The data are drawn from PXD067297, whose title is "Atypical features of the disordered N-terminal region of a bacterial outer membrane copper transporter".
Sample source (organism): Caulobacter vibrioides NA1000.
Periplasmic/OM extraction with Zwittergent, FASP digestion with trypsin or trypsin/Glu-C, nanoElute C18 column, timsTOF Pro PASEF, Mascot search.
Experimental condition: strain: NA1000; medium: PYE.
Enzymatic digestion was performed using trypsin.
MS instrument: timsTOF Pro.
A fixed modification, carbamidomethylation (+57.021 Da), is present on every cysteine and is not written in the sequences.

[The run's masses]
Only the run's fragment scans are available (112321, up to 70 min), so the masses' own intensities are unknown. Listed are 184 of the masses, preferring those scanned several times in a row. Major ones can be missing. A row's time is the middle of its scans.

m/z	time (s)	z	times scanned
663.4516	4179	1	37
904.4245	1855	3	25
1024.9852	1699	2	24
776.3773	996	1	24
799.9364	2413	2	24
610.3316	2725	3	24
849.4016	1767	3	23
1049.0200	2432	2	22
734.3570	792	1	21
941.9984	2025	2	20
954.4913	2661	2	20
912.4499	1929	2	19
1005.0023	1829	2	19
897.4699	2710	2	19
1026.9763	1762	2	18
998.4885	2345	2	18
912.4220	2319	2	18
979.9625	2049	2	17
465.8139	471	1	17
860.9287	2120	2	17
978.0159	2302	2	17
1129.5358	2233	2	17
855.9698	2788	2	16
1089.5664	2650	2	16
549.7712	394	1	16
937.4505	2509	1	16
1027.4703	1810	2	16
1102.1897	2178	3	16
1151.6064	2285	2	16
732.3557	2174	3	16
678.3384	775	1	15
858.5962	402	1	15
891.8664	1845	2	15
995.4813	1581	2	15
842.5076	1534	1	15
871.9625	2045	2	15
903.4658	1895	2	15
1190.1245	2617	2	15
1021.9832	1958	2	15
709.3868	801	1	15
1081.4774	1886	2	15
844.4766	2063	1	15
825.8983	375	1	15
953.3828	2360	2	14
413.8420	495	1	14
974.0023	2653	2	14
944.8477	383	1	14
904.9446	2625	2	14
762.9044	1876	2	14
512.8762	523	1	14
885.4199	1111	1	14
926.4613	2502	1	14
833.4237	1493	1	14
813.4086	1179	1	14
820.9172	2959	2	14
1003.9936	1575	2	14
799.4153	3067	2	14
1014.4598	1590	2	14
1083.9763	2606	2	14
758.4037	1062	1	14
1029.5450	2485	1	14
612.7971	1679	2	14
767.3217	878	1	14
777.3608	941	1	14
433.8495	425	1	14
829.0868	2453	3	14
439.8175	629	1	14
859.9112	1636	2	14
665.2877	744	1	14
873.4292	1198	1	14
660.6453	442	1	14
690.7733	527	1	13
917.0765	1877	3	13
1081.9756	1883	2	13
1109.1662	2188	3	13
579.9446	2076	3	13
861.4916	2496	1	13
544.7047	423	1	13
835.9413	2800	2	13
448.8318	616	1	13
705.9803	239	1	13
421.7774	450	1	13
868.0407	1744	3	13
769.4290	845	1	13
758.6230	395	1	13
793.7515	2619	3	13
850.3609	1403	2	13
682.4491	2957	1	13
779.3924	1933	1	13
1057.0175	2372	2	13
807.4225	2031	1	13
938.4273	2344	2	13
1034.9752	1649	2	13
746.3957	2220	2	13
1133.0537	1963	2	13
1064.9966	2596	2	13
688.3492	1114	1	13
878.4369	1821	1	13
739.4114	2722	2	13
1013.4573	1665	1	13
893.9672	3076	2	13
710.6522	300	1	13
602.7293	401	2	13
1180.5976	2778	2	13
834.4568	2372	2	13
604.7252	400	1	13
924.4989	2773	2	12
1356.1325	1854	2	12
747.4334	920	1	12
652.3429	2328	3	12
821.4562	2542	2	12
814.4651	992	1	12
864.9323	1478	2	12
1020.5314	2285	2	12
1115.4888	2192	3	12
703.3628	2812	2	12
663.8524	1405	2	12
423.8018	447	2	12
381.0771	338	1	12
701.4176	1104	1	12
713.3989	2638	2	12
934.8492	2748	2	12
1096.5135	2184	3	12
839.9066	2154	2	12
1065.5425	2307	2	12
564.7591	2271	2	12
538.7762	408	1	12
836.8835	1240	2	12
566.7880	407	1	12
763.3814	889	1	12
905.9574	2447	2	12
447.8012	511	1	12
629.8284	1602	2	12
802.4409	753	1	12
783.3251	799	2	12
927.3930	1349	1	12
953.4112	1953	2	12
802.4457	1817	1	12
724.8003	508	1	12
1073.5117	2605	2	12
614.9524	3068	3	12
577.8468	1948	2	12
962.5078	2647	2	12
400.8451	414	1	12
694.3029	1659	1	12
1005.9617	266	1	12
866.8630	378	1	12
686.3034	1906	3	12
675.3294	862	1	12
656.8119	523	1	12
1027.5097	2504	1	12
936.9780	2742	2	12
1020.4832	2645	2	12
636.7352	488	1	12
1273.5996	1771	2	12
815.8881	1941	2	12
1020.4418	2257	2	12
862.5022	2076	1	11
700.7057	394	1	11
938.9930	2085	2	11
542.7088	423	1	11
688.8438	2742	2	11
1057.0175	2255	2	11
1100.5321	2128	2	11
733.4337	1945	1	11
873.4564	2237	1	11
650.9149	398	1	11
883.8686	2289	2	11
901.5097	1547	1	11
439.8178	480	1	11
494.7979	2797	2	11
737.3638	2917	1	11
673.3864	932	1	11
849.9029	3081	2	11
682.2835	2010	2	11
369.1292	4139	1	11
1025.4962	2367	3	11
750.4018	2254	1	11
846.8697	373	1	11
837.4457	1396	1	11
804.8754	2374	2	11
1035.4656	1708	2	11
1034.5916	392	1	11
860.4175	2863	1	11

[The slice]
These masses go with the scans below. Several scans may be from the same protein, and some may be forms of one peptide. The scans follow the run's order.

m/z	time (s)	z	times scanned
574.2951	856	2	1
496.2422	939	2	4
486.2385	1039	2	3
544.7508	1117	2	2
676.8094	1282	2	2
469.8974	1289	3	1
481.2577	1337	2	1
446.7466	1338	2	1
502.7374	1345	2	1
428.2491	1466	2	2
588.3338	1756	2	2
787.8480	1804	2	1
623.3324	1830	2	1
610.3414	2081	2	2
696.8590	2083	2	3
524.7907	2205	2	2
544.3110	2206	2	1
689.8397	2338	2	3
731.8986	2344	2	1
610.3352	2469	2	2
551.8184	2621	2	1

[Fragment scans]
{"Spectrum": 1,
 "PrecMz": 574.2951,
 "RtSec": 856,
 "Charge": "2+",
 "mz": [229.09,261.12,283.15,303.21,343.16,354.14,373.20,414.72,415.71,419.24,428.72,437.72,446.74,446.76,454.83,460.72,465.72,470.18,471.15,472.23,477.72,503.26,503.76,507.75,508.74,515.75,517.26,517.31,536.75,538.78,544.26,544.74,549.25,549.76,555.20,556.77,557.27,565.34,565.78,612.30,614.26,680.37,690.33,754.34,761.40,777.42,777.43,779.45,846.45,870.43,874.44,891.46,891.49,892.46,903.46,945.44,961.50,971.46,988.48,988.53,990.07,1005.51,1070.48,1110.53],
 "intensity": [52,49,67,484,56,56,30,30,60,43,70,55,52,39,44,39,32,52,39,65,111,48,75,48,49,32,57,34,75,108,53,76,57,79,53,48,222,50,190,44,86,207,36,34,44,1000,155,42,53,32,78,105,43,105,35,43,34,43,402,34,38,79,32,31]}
Peptide candidates:
1) AANNPYVDKR (very strong, 99%)
Ion assignments:
261.12  internal-PY
303.21  y2
354.14  b4-NH3
437.72  y7-NH3++
503.26  y8++
517.31  y4
538.78  y9++
565.78  p-NH3++
614.26  b6-NH3
680.37  y5
777.42  y6
874.44  y7-NH3
891.46  y7
892.46  y7 isotope
988.48  y8-NH3
1005.51  y8

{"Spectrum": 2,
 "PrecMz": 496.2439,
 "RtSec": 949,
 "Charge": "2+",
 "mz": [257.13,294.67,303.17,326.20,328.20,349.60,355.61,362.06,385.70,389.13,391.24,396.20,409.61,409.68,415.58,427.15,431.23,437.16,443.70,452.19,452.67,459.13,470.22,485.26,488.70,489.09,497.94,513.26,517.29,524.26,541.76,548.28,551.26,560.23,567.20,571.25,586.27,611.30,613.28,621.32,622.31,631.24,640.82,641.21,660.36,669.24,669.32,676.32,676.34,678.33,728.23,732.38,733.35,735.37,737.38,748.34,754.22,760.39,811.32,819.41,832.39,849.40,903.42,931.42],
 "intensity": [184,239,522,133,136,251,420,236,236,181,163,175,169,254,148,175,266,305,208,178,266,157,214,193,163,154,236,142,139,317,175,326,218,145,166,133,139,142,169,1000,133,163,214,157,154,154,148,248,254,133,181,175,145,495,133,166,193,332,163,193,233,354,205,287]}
Against scan 1, the neutral mass is about 156.10 Da lighter. Shifted by that mass: scan 1's y5 to 524.26 (y4 here), y6 to 621.32 (y5 here), y7 to 735.37 (y6 here), y8 to 849.40 (y7 here).
Peptide candidates:
1) AANNPYVDK (very strong, 98%)
Ion assignments:
257.13  b3
524.26  y4
613.28  b6-H2O
621.32  y5
735.37  y6
832.39  y7-NH3
849.40  y7
903.42  y8-NH3

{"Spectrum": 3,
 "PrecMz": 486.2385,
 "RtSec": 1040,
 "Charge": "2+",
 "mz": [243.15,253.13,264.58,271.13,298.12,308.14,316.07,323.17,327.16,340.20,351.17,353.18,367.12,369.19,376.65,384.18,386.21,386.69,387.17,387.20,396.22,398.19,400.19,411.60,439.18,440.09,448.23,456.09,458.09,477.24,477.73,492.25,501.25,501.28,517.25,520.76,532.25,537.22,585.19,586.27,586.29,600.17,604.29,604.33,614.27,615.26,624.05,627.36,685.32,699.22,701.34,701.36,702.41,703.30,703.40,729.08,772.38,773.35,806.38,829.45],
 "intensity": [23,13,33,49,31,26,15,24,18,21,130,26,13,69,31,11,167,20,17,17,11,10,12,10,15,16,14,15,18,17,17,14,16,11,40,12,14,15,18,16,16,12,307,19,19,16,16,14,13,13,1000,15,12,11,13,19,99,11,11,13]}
Peptide candidates:
1) AGAAPSMPNR (very strong, 99%)
Ion assignments:
253.13  b4-H2O
351.17  y6++
369.19  y3-NH3
386.21  y3
386.69  y7++
387.17  internal-APSM
477.24  p-H2O++
477.73  p-NH3++
517.25  y4
586.27  b7
604.29  y5
701.34  y6
772.38  y7

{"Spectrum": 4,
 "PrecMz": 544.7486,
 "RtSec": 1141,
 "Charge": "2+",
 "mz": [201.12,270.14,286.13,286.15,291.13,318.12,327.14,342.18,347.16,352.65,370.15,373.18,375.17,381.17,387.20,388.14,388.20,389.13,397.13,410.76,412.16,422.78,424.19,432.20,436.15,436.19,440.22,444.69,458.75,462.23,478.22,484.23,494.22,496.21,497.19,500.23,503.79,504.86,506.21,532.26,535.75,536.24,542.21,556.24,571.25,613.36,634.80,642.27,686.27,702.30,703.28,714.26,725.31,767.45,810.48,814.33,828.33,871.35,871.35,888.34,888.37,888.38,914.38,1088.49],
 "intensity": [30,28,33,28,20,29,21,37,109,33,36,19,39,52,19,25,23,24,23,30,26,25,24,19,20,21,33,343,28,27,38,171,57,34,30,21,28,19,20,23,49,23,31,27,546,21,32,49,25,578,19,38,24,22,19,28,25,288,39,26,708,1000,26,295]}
Peptide candidates:
1) TVWMSHGDR (very strong, 99%)
Ion assignments:
201.12  b2
286.13  y5++
286.15  internal-VW
318.12  internal-WM
347.16  y3
387.20  b3
444.69  y7++
484.23  y4
494.22  y8++
500.23  b4-H2O
535.75  p-H2O++
536.24  p-NH3++
571.25  y5
702.30  y6
871.35  y7-NH3
888.38  y7
914.38  b8
1088.49  p

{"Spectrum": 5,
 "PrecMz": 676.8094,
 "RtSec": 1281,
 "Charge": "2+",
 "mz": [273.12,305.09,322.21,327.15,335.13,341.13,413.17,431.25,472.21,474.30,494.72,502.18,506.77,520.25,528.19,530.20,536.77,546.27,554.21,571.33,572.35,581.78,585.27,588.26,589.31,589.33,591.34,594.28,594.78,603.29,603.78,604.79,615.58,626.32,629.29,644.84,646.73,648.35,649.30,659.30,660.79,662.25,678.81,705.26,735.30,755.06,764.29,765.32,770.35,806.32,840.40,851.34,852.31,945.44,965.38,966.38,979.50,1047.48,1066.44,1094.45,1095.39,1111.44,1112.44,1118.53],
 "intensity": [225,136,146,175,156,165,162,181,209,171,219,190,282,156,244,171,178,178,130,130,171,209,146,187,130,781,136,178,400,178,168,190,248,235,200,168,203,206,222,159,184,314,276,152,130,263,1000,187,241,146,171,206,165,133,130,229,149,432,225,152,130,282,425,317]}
Peptide candidates:
1) KIPYSPGCGSASE (very strong, 99%)
Ion assignments:
305.09  internal-CGS
322.21  b3-NH3
472.21  b9-NH3++
530.20  internal-PGCGSA
571.33  b5-H2O
589.33  b5
594.28  b12-H2O++
603.29  b12++
662.25  internal-PYSPGC
764.29  y8
851.34  y9
1047.48  b10
1111.44  y11
1118.53  b11

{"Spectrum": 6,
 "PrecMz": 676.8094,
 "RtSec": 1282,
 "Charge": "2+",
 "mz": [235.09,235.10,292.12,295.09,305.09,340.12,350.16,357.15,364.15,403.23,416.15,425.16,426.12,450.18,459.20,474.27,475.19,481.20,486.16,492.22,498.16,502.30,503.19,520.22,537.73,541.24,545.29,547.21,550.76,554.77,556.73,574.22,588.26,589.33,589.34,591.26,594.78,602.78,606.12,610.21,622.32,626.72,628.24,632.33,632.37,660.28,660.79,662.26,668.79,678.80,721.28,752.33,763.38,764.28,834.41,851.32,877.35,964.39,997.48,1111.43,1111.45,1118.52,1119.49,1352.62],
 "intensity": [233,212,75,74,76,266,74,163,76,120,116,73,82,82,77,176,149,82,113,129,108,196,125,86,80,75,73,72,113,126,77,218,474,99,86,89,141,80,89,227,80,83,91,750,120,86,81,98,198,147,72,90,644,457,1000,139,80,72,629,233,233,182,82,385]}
Same precursor as scan 5 and at about the same time. The peaks in common include that scan's b5, b11, y8, y9 and y11.
Peptide candidates:
1) KIPYSPGCGSASE (very strong, 99%)
Ion assignments:
235.09  y2
450.18  y5
502.30  b4
550.76  b11-H2O++
589.33  b5
610.21  y6
764.28  y8
851.32  y9
1111.43  y11
1118.52  b11

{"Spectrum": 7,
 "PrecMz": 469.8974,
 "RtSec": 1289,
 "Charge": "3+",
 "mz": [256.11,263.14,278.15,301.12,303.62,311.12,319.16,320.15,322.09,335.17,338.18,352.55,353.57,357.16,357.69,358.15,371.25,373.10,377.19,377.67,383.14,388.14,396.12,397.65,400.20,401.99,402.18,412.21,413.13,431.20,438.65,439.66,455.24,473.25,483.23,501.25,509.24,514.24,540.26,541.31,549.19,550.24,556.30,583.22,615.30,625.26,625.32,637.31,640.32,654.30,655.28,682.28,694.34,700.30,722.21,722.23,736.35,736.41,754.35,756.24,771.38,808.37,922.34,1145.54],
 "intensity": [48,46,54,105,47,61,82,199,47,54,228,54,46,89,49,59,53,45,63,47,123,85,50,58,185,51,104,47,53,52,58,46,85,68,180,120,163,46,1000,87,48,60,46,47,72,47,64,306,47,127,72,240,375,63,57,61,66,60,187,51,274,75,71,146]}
Peptide candidates:
1) VYHTVNGPAMYR (very strong, 99%)
Ion assignments:
263.14  b2
319.16  y5++
338.18  y2
357.69  b6++
377.19  b7-H2O++
377.67  b7-NH3++
400.20  b3
402.18  internal-YHT
483.23  b4-H2O
501.25  b4
540.26  y4
637.31  y5
694.34  y6
754.35  b7-NH3
771.38  b7
808.37  y7
1145.54  y10

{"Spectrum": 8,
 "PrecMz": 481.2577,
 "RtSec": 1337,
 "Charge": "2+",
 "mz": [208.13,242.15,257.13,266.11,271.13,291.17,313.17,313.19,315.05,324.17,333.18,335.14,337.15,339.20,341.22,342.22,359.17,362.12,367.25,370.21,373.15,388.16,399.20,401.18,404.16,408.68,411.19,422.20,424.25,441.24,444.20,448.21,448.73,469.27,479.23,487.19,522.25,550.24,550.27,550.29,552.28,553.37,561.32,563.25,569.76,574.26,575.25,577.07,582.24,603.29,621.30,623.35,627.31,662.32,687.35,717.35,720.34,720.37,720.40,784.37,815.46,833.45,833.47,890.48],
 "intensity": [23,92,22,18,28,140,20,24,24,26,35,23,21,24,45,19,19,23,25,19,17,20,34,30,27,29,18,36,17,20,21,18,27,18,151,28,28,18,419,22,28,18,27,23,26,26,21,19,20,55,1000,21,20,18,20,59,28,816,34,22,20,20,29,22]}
Peptide candidates:
1) AGIVAAGMGSK (very strong, 99%)
Ion assignments:
242.15  b3
291.17  y3
341.22  b4
422.20  y4
479.23  y5
550.27  y6
603.29  y7-H2O
621.30  y7
720.37  y8
815.46  y9-H2O
833.45  y9
890.48  y10

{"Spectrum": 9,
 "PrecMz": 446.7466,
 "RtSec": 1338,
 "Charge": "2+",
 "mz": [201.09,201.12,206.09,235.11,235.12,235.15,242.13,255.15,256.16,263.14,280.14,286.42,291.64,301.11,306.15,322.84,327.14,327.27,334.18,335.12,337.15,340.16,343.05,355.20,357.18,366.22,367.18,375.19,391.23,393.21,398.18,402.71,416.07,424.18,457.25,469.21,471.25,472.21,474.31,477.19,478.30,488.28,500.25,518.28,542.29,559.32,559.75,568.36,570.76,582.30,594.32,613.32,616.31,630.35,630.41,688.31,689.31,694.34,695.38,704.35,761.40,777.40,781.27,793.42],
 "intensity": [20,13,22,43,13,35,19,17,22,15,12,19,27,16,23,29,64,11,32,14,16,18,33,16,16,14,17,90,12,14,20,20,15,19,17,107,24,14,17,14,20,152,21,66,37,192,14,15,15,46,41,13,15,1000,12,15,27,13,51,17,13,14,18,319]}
Peptide candidates:
1) VYAALAER (very strong, 99%)
Ion assignments:
201.09  internal-AE
235.11  internal-YA
235.15  a2
263.14  b2
334.18  b3
375.19  y3
471.25  y4-NH3
488.28  y4
542.29  y5-NH3
559.32  y5
613.32  y6-NH3
630.35  y6
793.42  y7

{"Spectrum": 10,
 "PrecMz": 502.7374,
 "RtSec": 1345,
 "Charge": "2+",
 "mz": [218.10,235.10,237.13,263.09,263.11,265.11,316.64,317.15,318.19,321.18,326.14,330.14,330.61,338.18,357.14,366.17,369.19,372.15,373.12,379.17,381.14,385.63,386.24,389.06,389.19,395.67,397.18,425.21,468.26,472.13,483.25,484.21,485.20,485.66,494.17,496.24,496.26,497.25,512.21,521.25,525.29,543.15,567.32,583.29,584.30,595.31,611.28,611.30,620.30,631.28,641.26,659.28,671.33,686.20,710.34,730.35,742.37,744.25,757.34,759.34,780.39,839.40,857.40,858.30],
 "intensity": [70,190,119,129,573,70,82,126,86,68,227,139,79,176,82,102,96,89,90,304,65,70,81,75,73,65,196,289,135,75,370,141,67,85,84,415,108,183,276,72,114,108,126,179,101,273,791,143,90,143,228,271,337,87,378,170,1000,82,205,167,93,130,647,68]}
Peptide candidates:
1) FDASTHVVE (very strong, 99%)
Ion assignments:
235.10  a2
263.11  b2
326.14  internal-STH
330.14  b6++
397.18  internal-ASTH
425.21  internal-STHV
483.25  y4
584.30  y5
631.28  a6
641.26  b6-H2O
659.28  b6
671.33  y6
742.37  y7
839.40  b8-H2O
857.40  b8

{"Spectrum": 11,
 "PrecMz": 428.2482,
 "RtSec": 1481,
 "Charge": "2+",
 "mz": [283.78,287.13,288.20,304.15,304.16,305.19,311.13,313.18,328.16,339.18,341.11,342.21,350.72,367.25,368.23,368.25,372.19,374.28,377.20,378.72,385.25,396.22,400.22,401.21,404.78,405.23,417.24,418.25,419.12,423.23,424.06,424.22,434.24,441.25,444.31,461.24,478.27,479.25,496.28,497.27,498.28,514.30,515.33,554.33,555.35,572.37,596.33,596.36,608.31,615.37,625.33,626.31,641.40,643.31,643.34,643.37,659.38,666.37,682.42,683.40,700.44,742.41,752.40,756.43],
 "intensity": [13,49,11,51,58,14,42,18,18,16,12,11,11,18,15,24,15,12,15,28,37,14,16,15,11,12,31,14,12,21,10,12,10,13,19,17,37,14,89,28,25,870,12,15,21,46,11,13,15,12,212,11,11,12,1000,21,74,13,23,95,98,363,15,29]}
Peptide candidates:
1) LVEPLRE (very strong, 99%)
Ion assignments:
287.13  y2-NH3
304.16  y2
342.21  b3
400.22  y3-NH3
417.24  y3
496.28  y4-H2O
497.27  y4-NH3
514.30  y4
625.33  y5-H2O
626.31  y5-NH3
643.34  y5
742.41  y6

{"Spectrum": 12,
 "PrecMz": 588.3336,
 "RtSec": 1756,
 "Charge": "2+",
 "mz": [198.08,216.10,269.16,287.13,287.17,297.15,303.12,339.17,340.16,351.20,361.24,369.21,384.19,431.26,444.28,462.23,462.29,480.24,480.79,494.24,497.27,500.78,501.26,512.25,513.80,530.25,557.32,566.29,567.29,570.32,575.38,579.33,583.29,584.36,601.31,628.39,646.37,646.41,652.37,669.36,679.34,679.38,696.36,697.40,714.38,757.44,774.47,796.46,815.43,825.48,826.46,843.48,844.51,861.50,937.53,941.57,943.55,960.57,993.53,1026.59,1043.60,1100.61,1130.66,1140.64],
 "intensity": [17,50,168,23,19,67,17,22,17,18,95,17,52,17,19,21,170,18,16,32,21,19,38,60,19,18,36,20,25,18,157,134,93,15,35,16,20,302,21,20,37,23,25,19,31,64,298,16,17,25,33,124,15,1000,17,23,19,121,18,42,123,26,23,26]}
Peptide candidates:
1) GGTVSQALTTLK (very strong, 99%)
Ion assignments:
198.08  b3-H2O
216.10  b3
287.13  internal-SQA
297.15  b4-H2O
361.24  y3
384.19  b5-H2O
431.26  y8++
444.28  y4-H2O
462.29  y4
480.79  y9++
512.25  b6-H2O
530.25  b6
575.38  y5
579.33  p-H2O++
583.29  b7-H2O
646.41  y6
696.36  b8-H2O
714.38  b8
757.44  y7-NH3
774.47  y7
815.43  b9
843.48  y8-H2O
861.50  y8
943.55  y9-NH3
960.57  y9
1043.60  y10-H2O
1100.61  y11-H2O

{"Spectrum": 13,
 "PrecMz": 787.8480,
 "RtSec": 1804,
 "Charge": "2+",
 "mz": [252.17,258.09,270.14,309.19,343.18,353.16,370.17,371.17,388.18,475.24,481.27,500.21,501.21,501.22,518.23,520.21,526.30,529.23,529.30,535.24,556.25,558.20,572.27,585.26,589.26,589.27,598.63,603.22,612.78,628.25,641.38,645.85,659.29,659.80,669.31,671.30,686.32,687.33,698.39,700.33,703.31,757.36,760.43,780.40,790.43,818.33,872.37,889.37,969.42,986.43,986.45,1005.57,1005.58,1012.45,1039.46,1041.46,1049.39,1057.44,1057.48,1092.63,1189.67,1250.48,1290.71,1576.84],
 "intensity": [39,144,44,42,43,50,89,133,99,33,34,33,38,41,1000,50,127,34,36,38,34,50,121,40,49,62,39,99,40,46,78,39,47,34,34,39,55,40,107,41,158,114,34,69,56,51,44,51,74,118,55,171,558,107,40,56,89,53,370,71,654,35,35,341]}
Peptide candidates:
1) NVIQACADGGAPCIE (strong, 90%)
Ion assignments:
309.19  b3-H2O
371.17  internal-PCI
500.21  y4-H2O
518.23  y4
526.30  b5
589.26  y5
669.31  b6-NH3
686.32  b6
703.31  y7
757.36  b7
818.33  y8
889.37  y9
969.42  b10-NH3
986.43  b10
1039.46  b11-H2O
1049.39  y10
1057.48  b11

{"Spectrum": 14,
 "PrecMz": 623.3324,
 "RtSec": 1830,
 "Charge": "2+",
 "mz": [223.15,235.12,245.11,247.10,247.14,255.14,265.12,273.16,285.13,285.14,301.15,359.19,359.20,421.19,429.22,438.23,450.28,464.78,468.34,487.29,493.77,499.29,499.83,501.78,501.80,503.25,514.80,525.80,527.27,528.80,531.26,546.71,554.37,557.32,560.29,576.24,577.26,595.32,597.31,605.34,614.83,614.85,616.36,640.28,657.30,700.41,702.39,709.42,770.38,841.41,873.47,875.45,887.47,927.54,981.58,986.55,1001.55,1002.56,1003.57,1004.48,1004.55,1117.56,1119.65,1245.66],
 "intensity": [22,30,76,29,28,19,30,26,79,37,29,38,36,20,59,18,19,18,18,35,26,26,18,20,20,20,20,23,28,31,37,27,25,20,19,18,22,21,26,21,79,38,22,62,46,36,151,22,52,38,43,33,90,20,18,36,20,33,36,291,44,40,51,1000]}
Peptide candidates:
1) KIYALQFHPE (very strong, 99%)
Ion assignments:
245.11  y2
614.83  p-NH3++
640.28  y5-NH3
657.30  y5
700.41  b6-NH3
770.38  y6
841.41  y7
1001.55  b8
1004.48  y8
1117.56  y9
1245.66  p

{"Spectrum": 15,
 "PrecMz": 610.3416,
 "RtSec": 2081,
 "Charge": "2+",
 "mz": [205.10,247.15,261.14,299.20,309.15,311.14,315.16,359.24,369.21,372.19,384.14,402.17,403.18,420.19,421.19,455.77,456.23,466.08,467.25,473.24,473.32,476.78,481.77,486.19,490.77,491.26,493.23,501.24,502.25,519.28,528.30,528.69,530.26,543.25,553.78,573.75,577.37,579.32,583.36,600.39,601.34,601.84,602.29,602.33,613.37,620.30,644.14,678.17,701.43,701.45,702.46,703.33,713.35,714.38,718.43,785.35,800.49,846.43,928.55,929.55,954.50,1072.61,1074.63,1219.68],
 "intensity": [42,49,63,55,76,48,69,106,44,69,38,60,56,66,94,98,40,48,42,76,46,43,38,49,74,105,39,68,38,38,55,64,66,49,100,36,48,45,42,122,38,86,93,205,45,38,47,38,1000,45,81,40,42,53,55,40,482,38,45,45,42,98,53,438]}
Peptide candidates:
1) FGSQVTQLIAR (very strong, 99%)
Ion assignments:
205.10  b2
315.16  internal-SQV
359.24  y3
372.19  internal-GSQV
402.17  b4-H2O
420.19  b4
455.77  y8-H2O++
501.24  b5-H2O
528.30  y10-NH3++
583.36  y5-NH3
600.39  y5
601.34  p-H2O++
601.84  p-NH3++
602.29  b6-H2O
620.30  b6
701.43  y6
800.49  y7
928.55  y8
929.55  y8 isotope
1072.61  y10
1219.68  p

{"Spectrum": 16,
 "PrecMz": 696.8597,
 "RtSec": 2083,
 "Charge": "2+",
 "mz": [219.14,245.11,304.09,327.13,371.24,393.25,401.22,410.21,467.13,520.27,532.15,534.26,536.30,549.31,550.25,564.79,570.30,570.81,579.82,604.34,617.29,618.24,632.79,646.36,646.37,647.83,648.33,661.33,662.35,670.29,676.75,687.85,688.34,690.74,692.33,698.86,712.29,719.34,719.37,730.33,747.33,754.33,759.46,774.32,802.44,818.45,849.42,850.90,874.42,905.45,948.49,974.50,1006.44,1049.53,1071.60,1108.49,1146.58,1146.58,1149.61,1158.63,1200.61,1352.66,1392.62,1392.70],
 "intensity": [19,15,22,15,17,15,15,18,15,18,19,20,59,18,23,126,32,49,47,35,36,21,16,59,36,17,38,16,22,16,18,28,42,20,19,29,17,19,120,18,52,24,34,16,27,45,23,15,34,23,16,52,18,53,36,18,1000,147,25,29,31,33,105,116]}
Peptide candidates:
1) VFPGSSVGGPDFVK (very strong, 99%)
Ion assignments:
327.13  internal-GGPD
393.25  y3
401.22  b4
564.79  y12-H2O++
662.35  y6
687.85  p-H2O++
688.34  p-NH3++
719.37  y7
818.45  y8
974.50  y10-H2O
1049.53  y11
1146.58  y12
1392.70  p

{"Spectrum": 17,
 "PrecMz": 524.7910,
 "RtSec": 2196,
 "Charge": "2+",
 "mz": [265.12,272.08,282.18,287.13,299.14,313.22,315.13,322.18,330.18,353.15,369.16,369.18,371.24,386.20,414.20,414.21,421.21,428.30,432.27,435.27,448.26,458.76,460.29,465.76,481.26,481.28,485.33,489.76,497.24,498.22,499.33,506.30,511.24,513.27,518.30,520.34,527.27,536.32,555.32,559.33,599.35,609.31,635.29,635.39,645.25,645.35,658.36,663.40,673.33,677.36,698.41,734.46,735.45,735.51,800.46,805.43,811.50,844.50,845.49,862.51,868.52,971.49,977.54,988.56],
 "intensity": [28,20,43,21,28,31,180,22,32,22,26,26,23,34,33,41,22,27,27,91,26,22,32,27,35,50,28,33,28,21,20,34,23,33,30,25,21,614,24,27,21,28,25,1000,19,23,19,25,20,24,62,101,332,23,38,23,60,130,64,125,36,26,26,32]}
Peptide candidates:
1) ADQVVTLFR (very strong, 99%)
Ion assignments:
287.13  a3
315.13  b3
322.18  y2
386.20  a4
414.20  b4
435.27  y3
513.27  b5
518.30  y4-H2O
536.32  y4
635.39  y5
734.46  y6
844.50  y7-H2O
845.49  y7-NH3
862.51  y7
977.54  y8

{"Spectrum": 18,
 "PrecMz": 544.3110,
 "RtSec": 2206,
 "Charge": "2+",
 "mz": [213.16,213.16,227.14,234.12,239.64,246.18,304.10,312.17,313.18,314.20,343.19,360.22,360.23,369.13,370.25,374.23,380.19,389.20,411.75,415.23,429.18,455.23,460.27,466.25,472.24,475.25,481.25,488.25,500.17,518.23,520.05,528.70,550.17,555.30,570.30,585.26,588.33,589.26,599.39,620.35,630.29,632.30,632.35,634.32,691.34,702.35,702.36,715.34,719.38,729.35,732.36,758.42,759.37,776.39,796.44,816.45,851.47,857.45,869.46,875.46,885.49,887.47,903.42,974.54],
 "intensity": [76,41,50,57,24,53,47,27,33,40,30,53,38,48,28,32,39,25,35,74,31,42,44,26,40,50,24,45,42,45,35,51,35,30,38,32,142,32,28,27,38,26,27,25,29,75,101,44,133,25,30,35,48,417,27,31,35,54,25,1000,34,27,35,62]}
Peptide candidates:
1) LVVGMLDNVK (very strong, 99%)
Ion assignments:
213.16  b2
246.18  y2
343.19  y3-NH3
360.23  y3
380.19  y7-NH3++
475.25  y4
588.33  y5
702.35  y6-NH3
719.38  y6
759.37  y7-NH3
776.39  y7
857.45  y8-H2O
875.46  y8
974.54  y9

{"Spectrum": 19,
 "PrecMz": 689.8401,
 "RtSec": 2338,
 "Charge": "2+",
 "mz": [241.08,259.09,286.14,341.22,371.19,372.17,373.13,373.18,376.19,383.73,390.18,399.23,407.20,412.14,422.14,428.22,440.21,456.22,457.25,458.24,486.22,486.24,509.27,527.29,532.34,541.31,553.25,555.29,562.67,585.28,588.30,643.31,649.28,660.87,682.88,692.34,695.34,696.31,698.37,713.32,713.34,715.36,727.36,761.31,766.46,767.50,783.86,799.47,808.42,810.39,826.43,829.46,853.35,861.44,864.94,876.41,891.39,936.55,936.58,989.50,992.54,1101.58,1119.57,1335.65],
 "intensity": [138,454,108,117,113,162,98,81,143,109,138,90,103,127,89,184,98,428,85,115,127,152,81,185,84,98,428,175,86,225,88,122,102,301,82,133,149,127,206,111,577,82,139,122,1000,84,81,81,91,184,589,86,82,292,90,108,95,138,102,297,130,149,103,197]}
Peptide candidates:
1) VLQDADAIYLEE (strong, 85%)
2) other (very weak, 15%)
Ion assignments:
259.09  y2-H2O
341.22  b3
371.19  internal-ADAI
372.17  y3-H2O
373.13  internal-DADA
390.18  y3
509.27  b5-H2O
527.29  b5
553.25  y4
695.34  b7-H2O
696.31  b7-NH3
713.34  b7
808.42  b8-H2O
826.43  b8
989.50  b9

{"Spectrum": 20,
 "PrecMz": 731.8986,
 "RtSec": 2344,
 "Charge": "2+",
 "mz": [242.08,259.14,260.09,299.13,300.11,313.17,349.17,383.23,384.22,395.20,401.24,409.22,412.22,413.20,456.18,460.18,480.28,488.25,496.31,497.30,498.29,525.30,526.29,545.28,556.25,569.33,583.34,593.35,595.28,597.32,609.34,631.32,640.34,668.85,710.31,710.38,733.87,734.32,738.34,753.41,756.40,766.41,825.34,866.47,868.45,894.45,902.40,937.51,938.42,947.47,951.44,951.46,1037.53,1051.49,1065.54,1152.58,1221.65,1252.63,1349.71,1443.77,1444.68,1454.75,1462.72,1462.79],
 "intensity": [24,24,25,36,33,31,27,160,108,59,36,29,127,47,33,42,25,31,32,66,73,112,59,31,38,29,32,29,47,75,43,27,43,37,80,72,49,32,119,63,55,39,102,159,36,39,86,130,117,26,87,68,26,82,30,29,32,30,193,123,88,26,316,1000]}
Peptide candidates:
1) LPSDLAGVTTIGYR (very strong, 99%)
Ion assignments:
395.20  y3
413.20  b4
498.29  a5
526.29  b5
569.33  a6
597.32  b6
609.34  y5
710.38  y6
753.41  b8
866.47  y8
937.51  y9
1349.71  y13
1462.79  p
Probably mixed in: SPNIILDDADFSR/2 at m/z 731.86, with b5 525.30, y5 595.28, y6 710.31, y7 825.34, y8 938.42, y9 1051.49

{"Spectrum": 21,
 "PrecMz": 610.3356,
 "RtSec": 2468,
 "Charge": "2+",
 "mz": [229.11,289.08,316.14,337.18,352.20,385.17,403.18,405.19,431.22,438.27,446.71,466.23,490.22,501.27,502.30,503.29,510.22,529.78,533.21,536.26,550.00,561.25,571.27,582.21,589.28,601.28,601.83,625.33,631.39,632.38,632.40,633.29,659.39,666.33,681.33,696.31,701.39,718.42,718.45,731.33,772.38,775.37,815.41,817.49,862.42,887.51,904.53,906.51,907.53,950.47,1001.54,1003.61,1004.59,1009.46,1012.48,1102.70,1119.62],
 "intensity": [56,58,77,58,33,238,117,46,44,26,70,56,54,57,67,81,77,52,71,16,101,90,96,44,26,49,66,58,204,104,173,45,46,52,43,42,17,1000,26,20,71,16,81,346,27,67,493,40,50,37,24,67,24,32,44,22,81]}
Peptide candidates:
1) TDVSVSPFVLR (very strong, 99%)
Ion assignments:
316.14  b3
385.17  b4-H2O
403.18  b4
502.30  y9++
571.27  b6-H2O
589.28  b6
601.83  p-NH3++
631.39  y5
701.39  y6-NH3
718.42  y6
815.41  b8-H2O
817.49  y7
887.51  y8-NH3
904.53  y8

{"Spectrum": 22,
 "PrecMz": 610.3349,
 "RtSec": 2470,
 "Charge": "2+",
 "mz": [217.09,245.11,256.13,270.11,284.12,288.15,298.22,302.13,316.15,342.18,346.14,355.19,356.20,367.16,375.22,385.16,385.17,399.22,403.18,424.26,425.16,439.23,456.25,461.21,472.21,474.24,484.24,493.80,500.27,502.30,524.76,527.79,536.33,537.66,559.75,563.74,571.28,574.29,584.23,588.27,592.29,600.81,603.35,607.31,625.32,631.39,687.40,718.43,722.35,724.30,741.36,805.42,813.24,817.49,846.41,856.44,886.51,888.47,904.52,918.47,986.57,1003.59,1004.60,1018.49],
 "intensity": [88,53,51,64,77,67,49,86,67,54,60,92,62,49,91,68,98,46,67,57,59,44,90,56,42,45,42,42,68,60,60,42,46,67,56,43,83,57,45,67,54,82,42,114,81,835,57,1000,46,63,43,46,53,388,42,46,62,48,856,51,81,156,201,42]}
The same precursor as scan 21 and at about the same time. Recurring here: that scan's b3, b4, y5, y6, y7, y8 and y9++.
Peptide candidates:
1) TDVSVSPFVLR (very strong, 99%)
Ion assignments:
288.15  a3
316.15  b3
385.17  b4-H2O
403.18  b4
484.24  b5-H2O
502.30  y9++
571.28  b6-H2O
631.39  y5
718.43  y6
817.49  y7
886.51  y8-H2O
904.52  y8
986.57  y9-NH3
1003.59  y9

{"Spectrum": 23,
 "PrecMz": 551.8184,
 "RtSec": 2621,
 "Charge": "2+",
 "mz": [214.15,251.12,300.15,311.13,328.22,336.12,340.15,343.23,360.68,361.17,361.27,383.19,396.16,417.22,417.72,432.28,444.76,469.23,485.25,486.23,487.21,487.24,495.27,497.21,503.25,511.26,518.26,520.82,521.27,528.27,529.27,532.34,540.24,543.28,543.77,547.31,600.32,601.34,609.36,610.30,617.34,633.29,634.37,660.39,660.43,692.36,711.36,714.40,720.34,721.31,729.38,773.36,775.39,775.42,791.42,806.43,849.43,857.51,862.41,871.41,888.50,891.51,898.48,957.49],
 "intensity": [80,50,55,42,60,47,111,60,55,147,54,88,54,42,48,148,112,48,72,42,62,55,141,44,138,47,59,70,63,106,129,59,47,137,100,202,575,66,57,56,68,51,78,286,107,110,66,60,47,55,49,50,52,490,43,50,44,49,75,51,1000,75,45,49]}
Peptide candidates:
1) TILDIDALTK (very strong, 99%)
Ion assignments:
300.15  internal-IDA
328.22  b3
343.23  y3-H2O
432.28  y4
444.76  y8++
547.31  y5
660.39  y6
775.42  y7
888.50  y8

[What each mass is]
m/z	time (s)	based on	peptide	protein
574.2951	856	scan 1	AANNPYVDKR	Lipid A biosynthesis lauroyl acyltransferase (A0A0H3C8T4)
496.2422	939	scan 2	AANNPYVDK	Lipid A biosynthesis lauroyl acyltransferase (A0A0H3C8T4)
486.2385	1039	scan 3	AGAAPSMPNR	rbsK
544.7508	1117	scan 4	TVWMSHGDR	guaA
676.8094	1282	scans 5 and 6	KIPYSPGCGSASE	4-hydroxy-2-oxoglutarate aldolase/2-dehydro-3-deoxyphosphogluconate aldolase (A0A0H3C6Y5)
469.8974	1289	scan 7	VYHTVNGPAMYR	guaA
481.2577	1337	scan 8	AGIVAAGMGSK	4-hydroxy-2-oxoglutarate aldolase/2-dehydro-3-deoxyphosphogluconate aldolase (A0A0H3C6Y5)
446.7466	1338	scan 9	VYAALAER	Lipid A biosynthesis lauroyl acyltransferase (A0A0H3C8T4)
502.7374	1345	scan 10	FDASTHVVE	Serine protease, peptidase family S9A (A0A0H3CD87)
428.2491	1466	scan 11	LVEPLRE	guaA
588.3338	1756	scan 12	GGTVSQALTTLK	CarD-family transcriptional regulator (A0A0H3C7K7)
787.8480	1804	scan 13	NVIQACADGGAPCIE	4-hydroxy-2-oxoglutarate aldolase/2-dehydro-3-deoxyphosphogluconate aldolase (A0A0H3C6Y5)
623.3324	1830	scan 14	KIYALQFHPE	guaA
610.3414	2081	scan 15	FGSQVTQLIAR	guaA
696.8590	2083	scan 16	VFPGSSVGGPDFVK	4-hydroxy-2-oxoglutarate aldolase/2-dehydro-3-deoxyphosphogluconate aldolase (A0A0H3C6Y5)
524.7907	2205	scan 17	ADQVVTLFR	guaA
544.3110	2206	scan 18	LVVGMLDNVK	Serine protease, peptidase family S9A (A0A0H3CD87)
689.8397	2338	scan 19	VLQDADAIYLEE	guaA
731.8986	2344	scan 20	LPSDLAGVTTIGYR	TIR-like nucleotide binding protein (A0A0H3CAQ2)
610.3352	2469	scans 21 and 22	TDVSVSPFVLR	Serine protease, peptidase family S9A (A0A0H3CD87)
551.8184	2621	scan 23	TILDIDALTK	Serine protease, peptidase family S9A (A0A0H3CD87)

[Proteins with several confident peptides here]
- Scans 1, 2 and 9: 3 peptides of Lipid A biosynthesis lauroyl acyltransferase (CCNA_02333, A0A0H3C8T4). These scans cover residues 152-161 and 299-306 of its 314 residues.
- Scans 4, 7, 11, 14, 15, 17 and 19: 7 peptides of GMP synthase [glutamine-hydrolyzing] (guaA, B8GVI7). These scans cover residues 15-25, 133-141, 169-190, 265-273, 367-373 and 418-429 of its 520 residues.
- Scans 5, 6, 8, 13 and 16: 4 peptides of 4-hydroxy-2-oxoglutarate aldolase/2-dehydro-3-deoxyphosphogluconate aldolase (CCNA_01562, A0A0H3C6Y5). These scans cover residues 31-45, 112-124, 138-151 and 181-191 of its 224 residues.
- Scans 10, 18, 21, 22 and 23: 4 peptides of Serine protease, peptidase family S9A (CCNA_03802, A0A0H3CD87). These scans cover residues 140-149, 257-267, 373-382 and 453-461 of its 718 residues.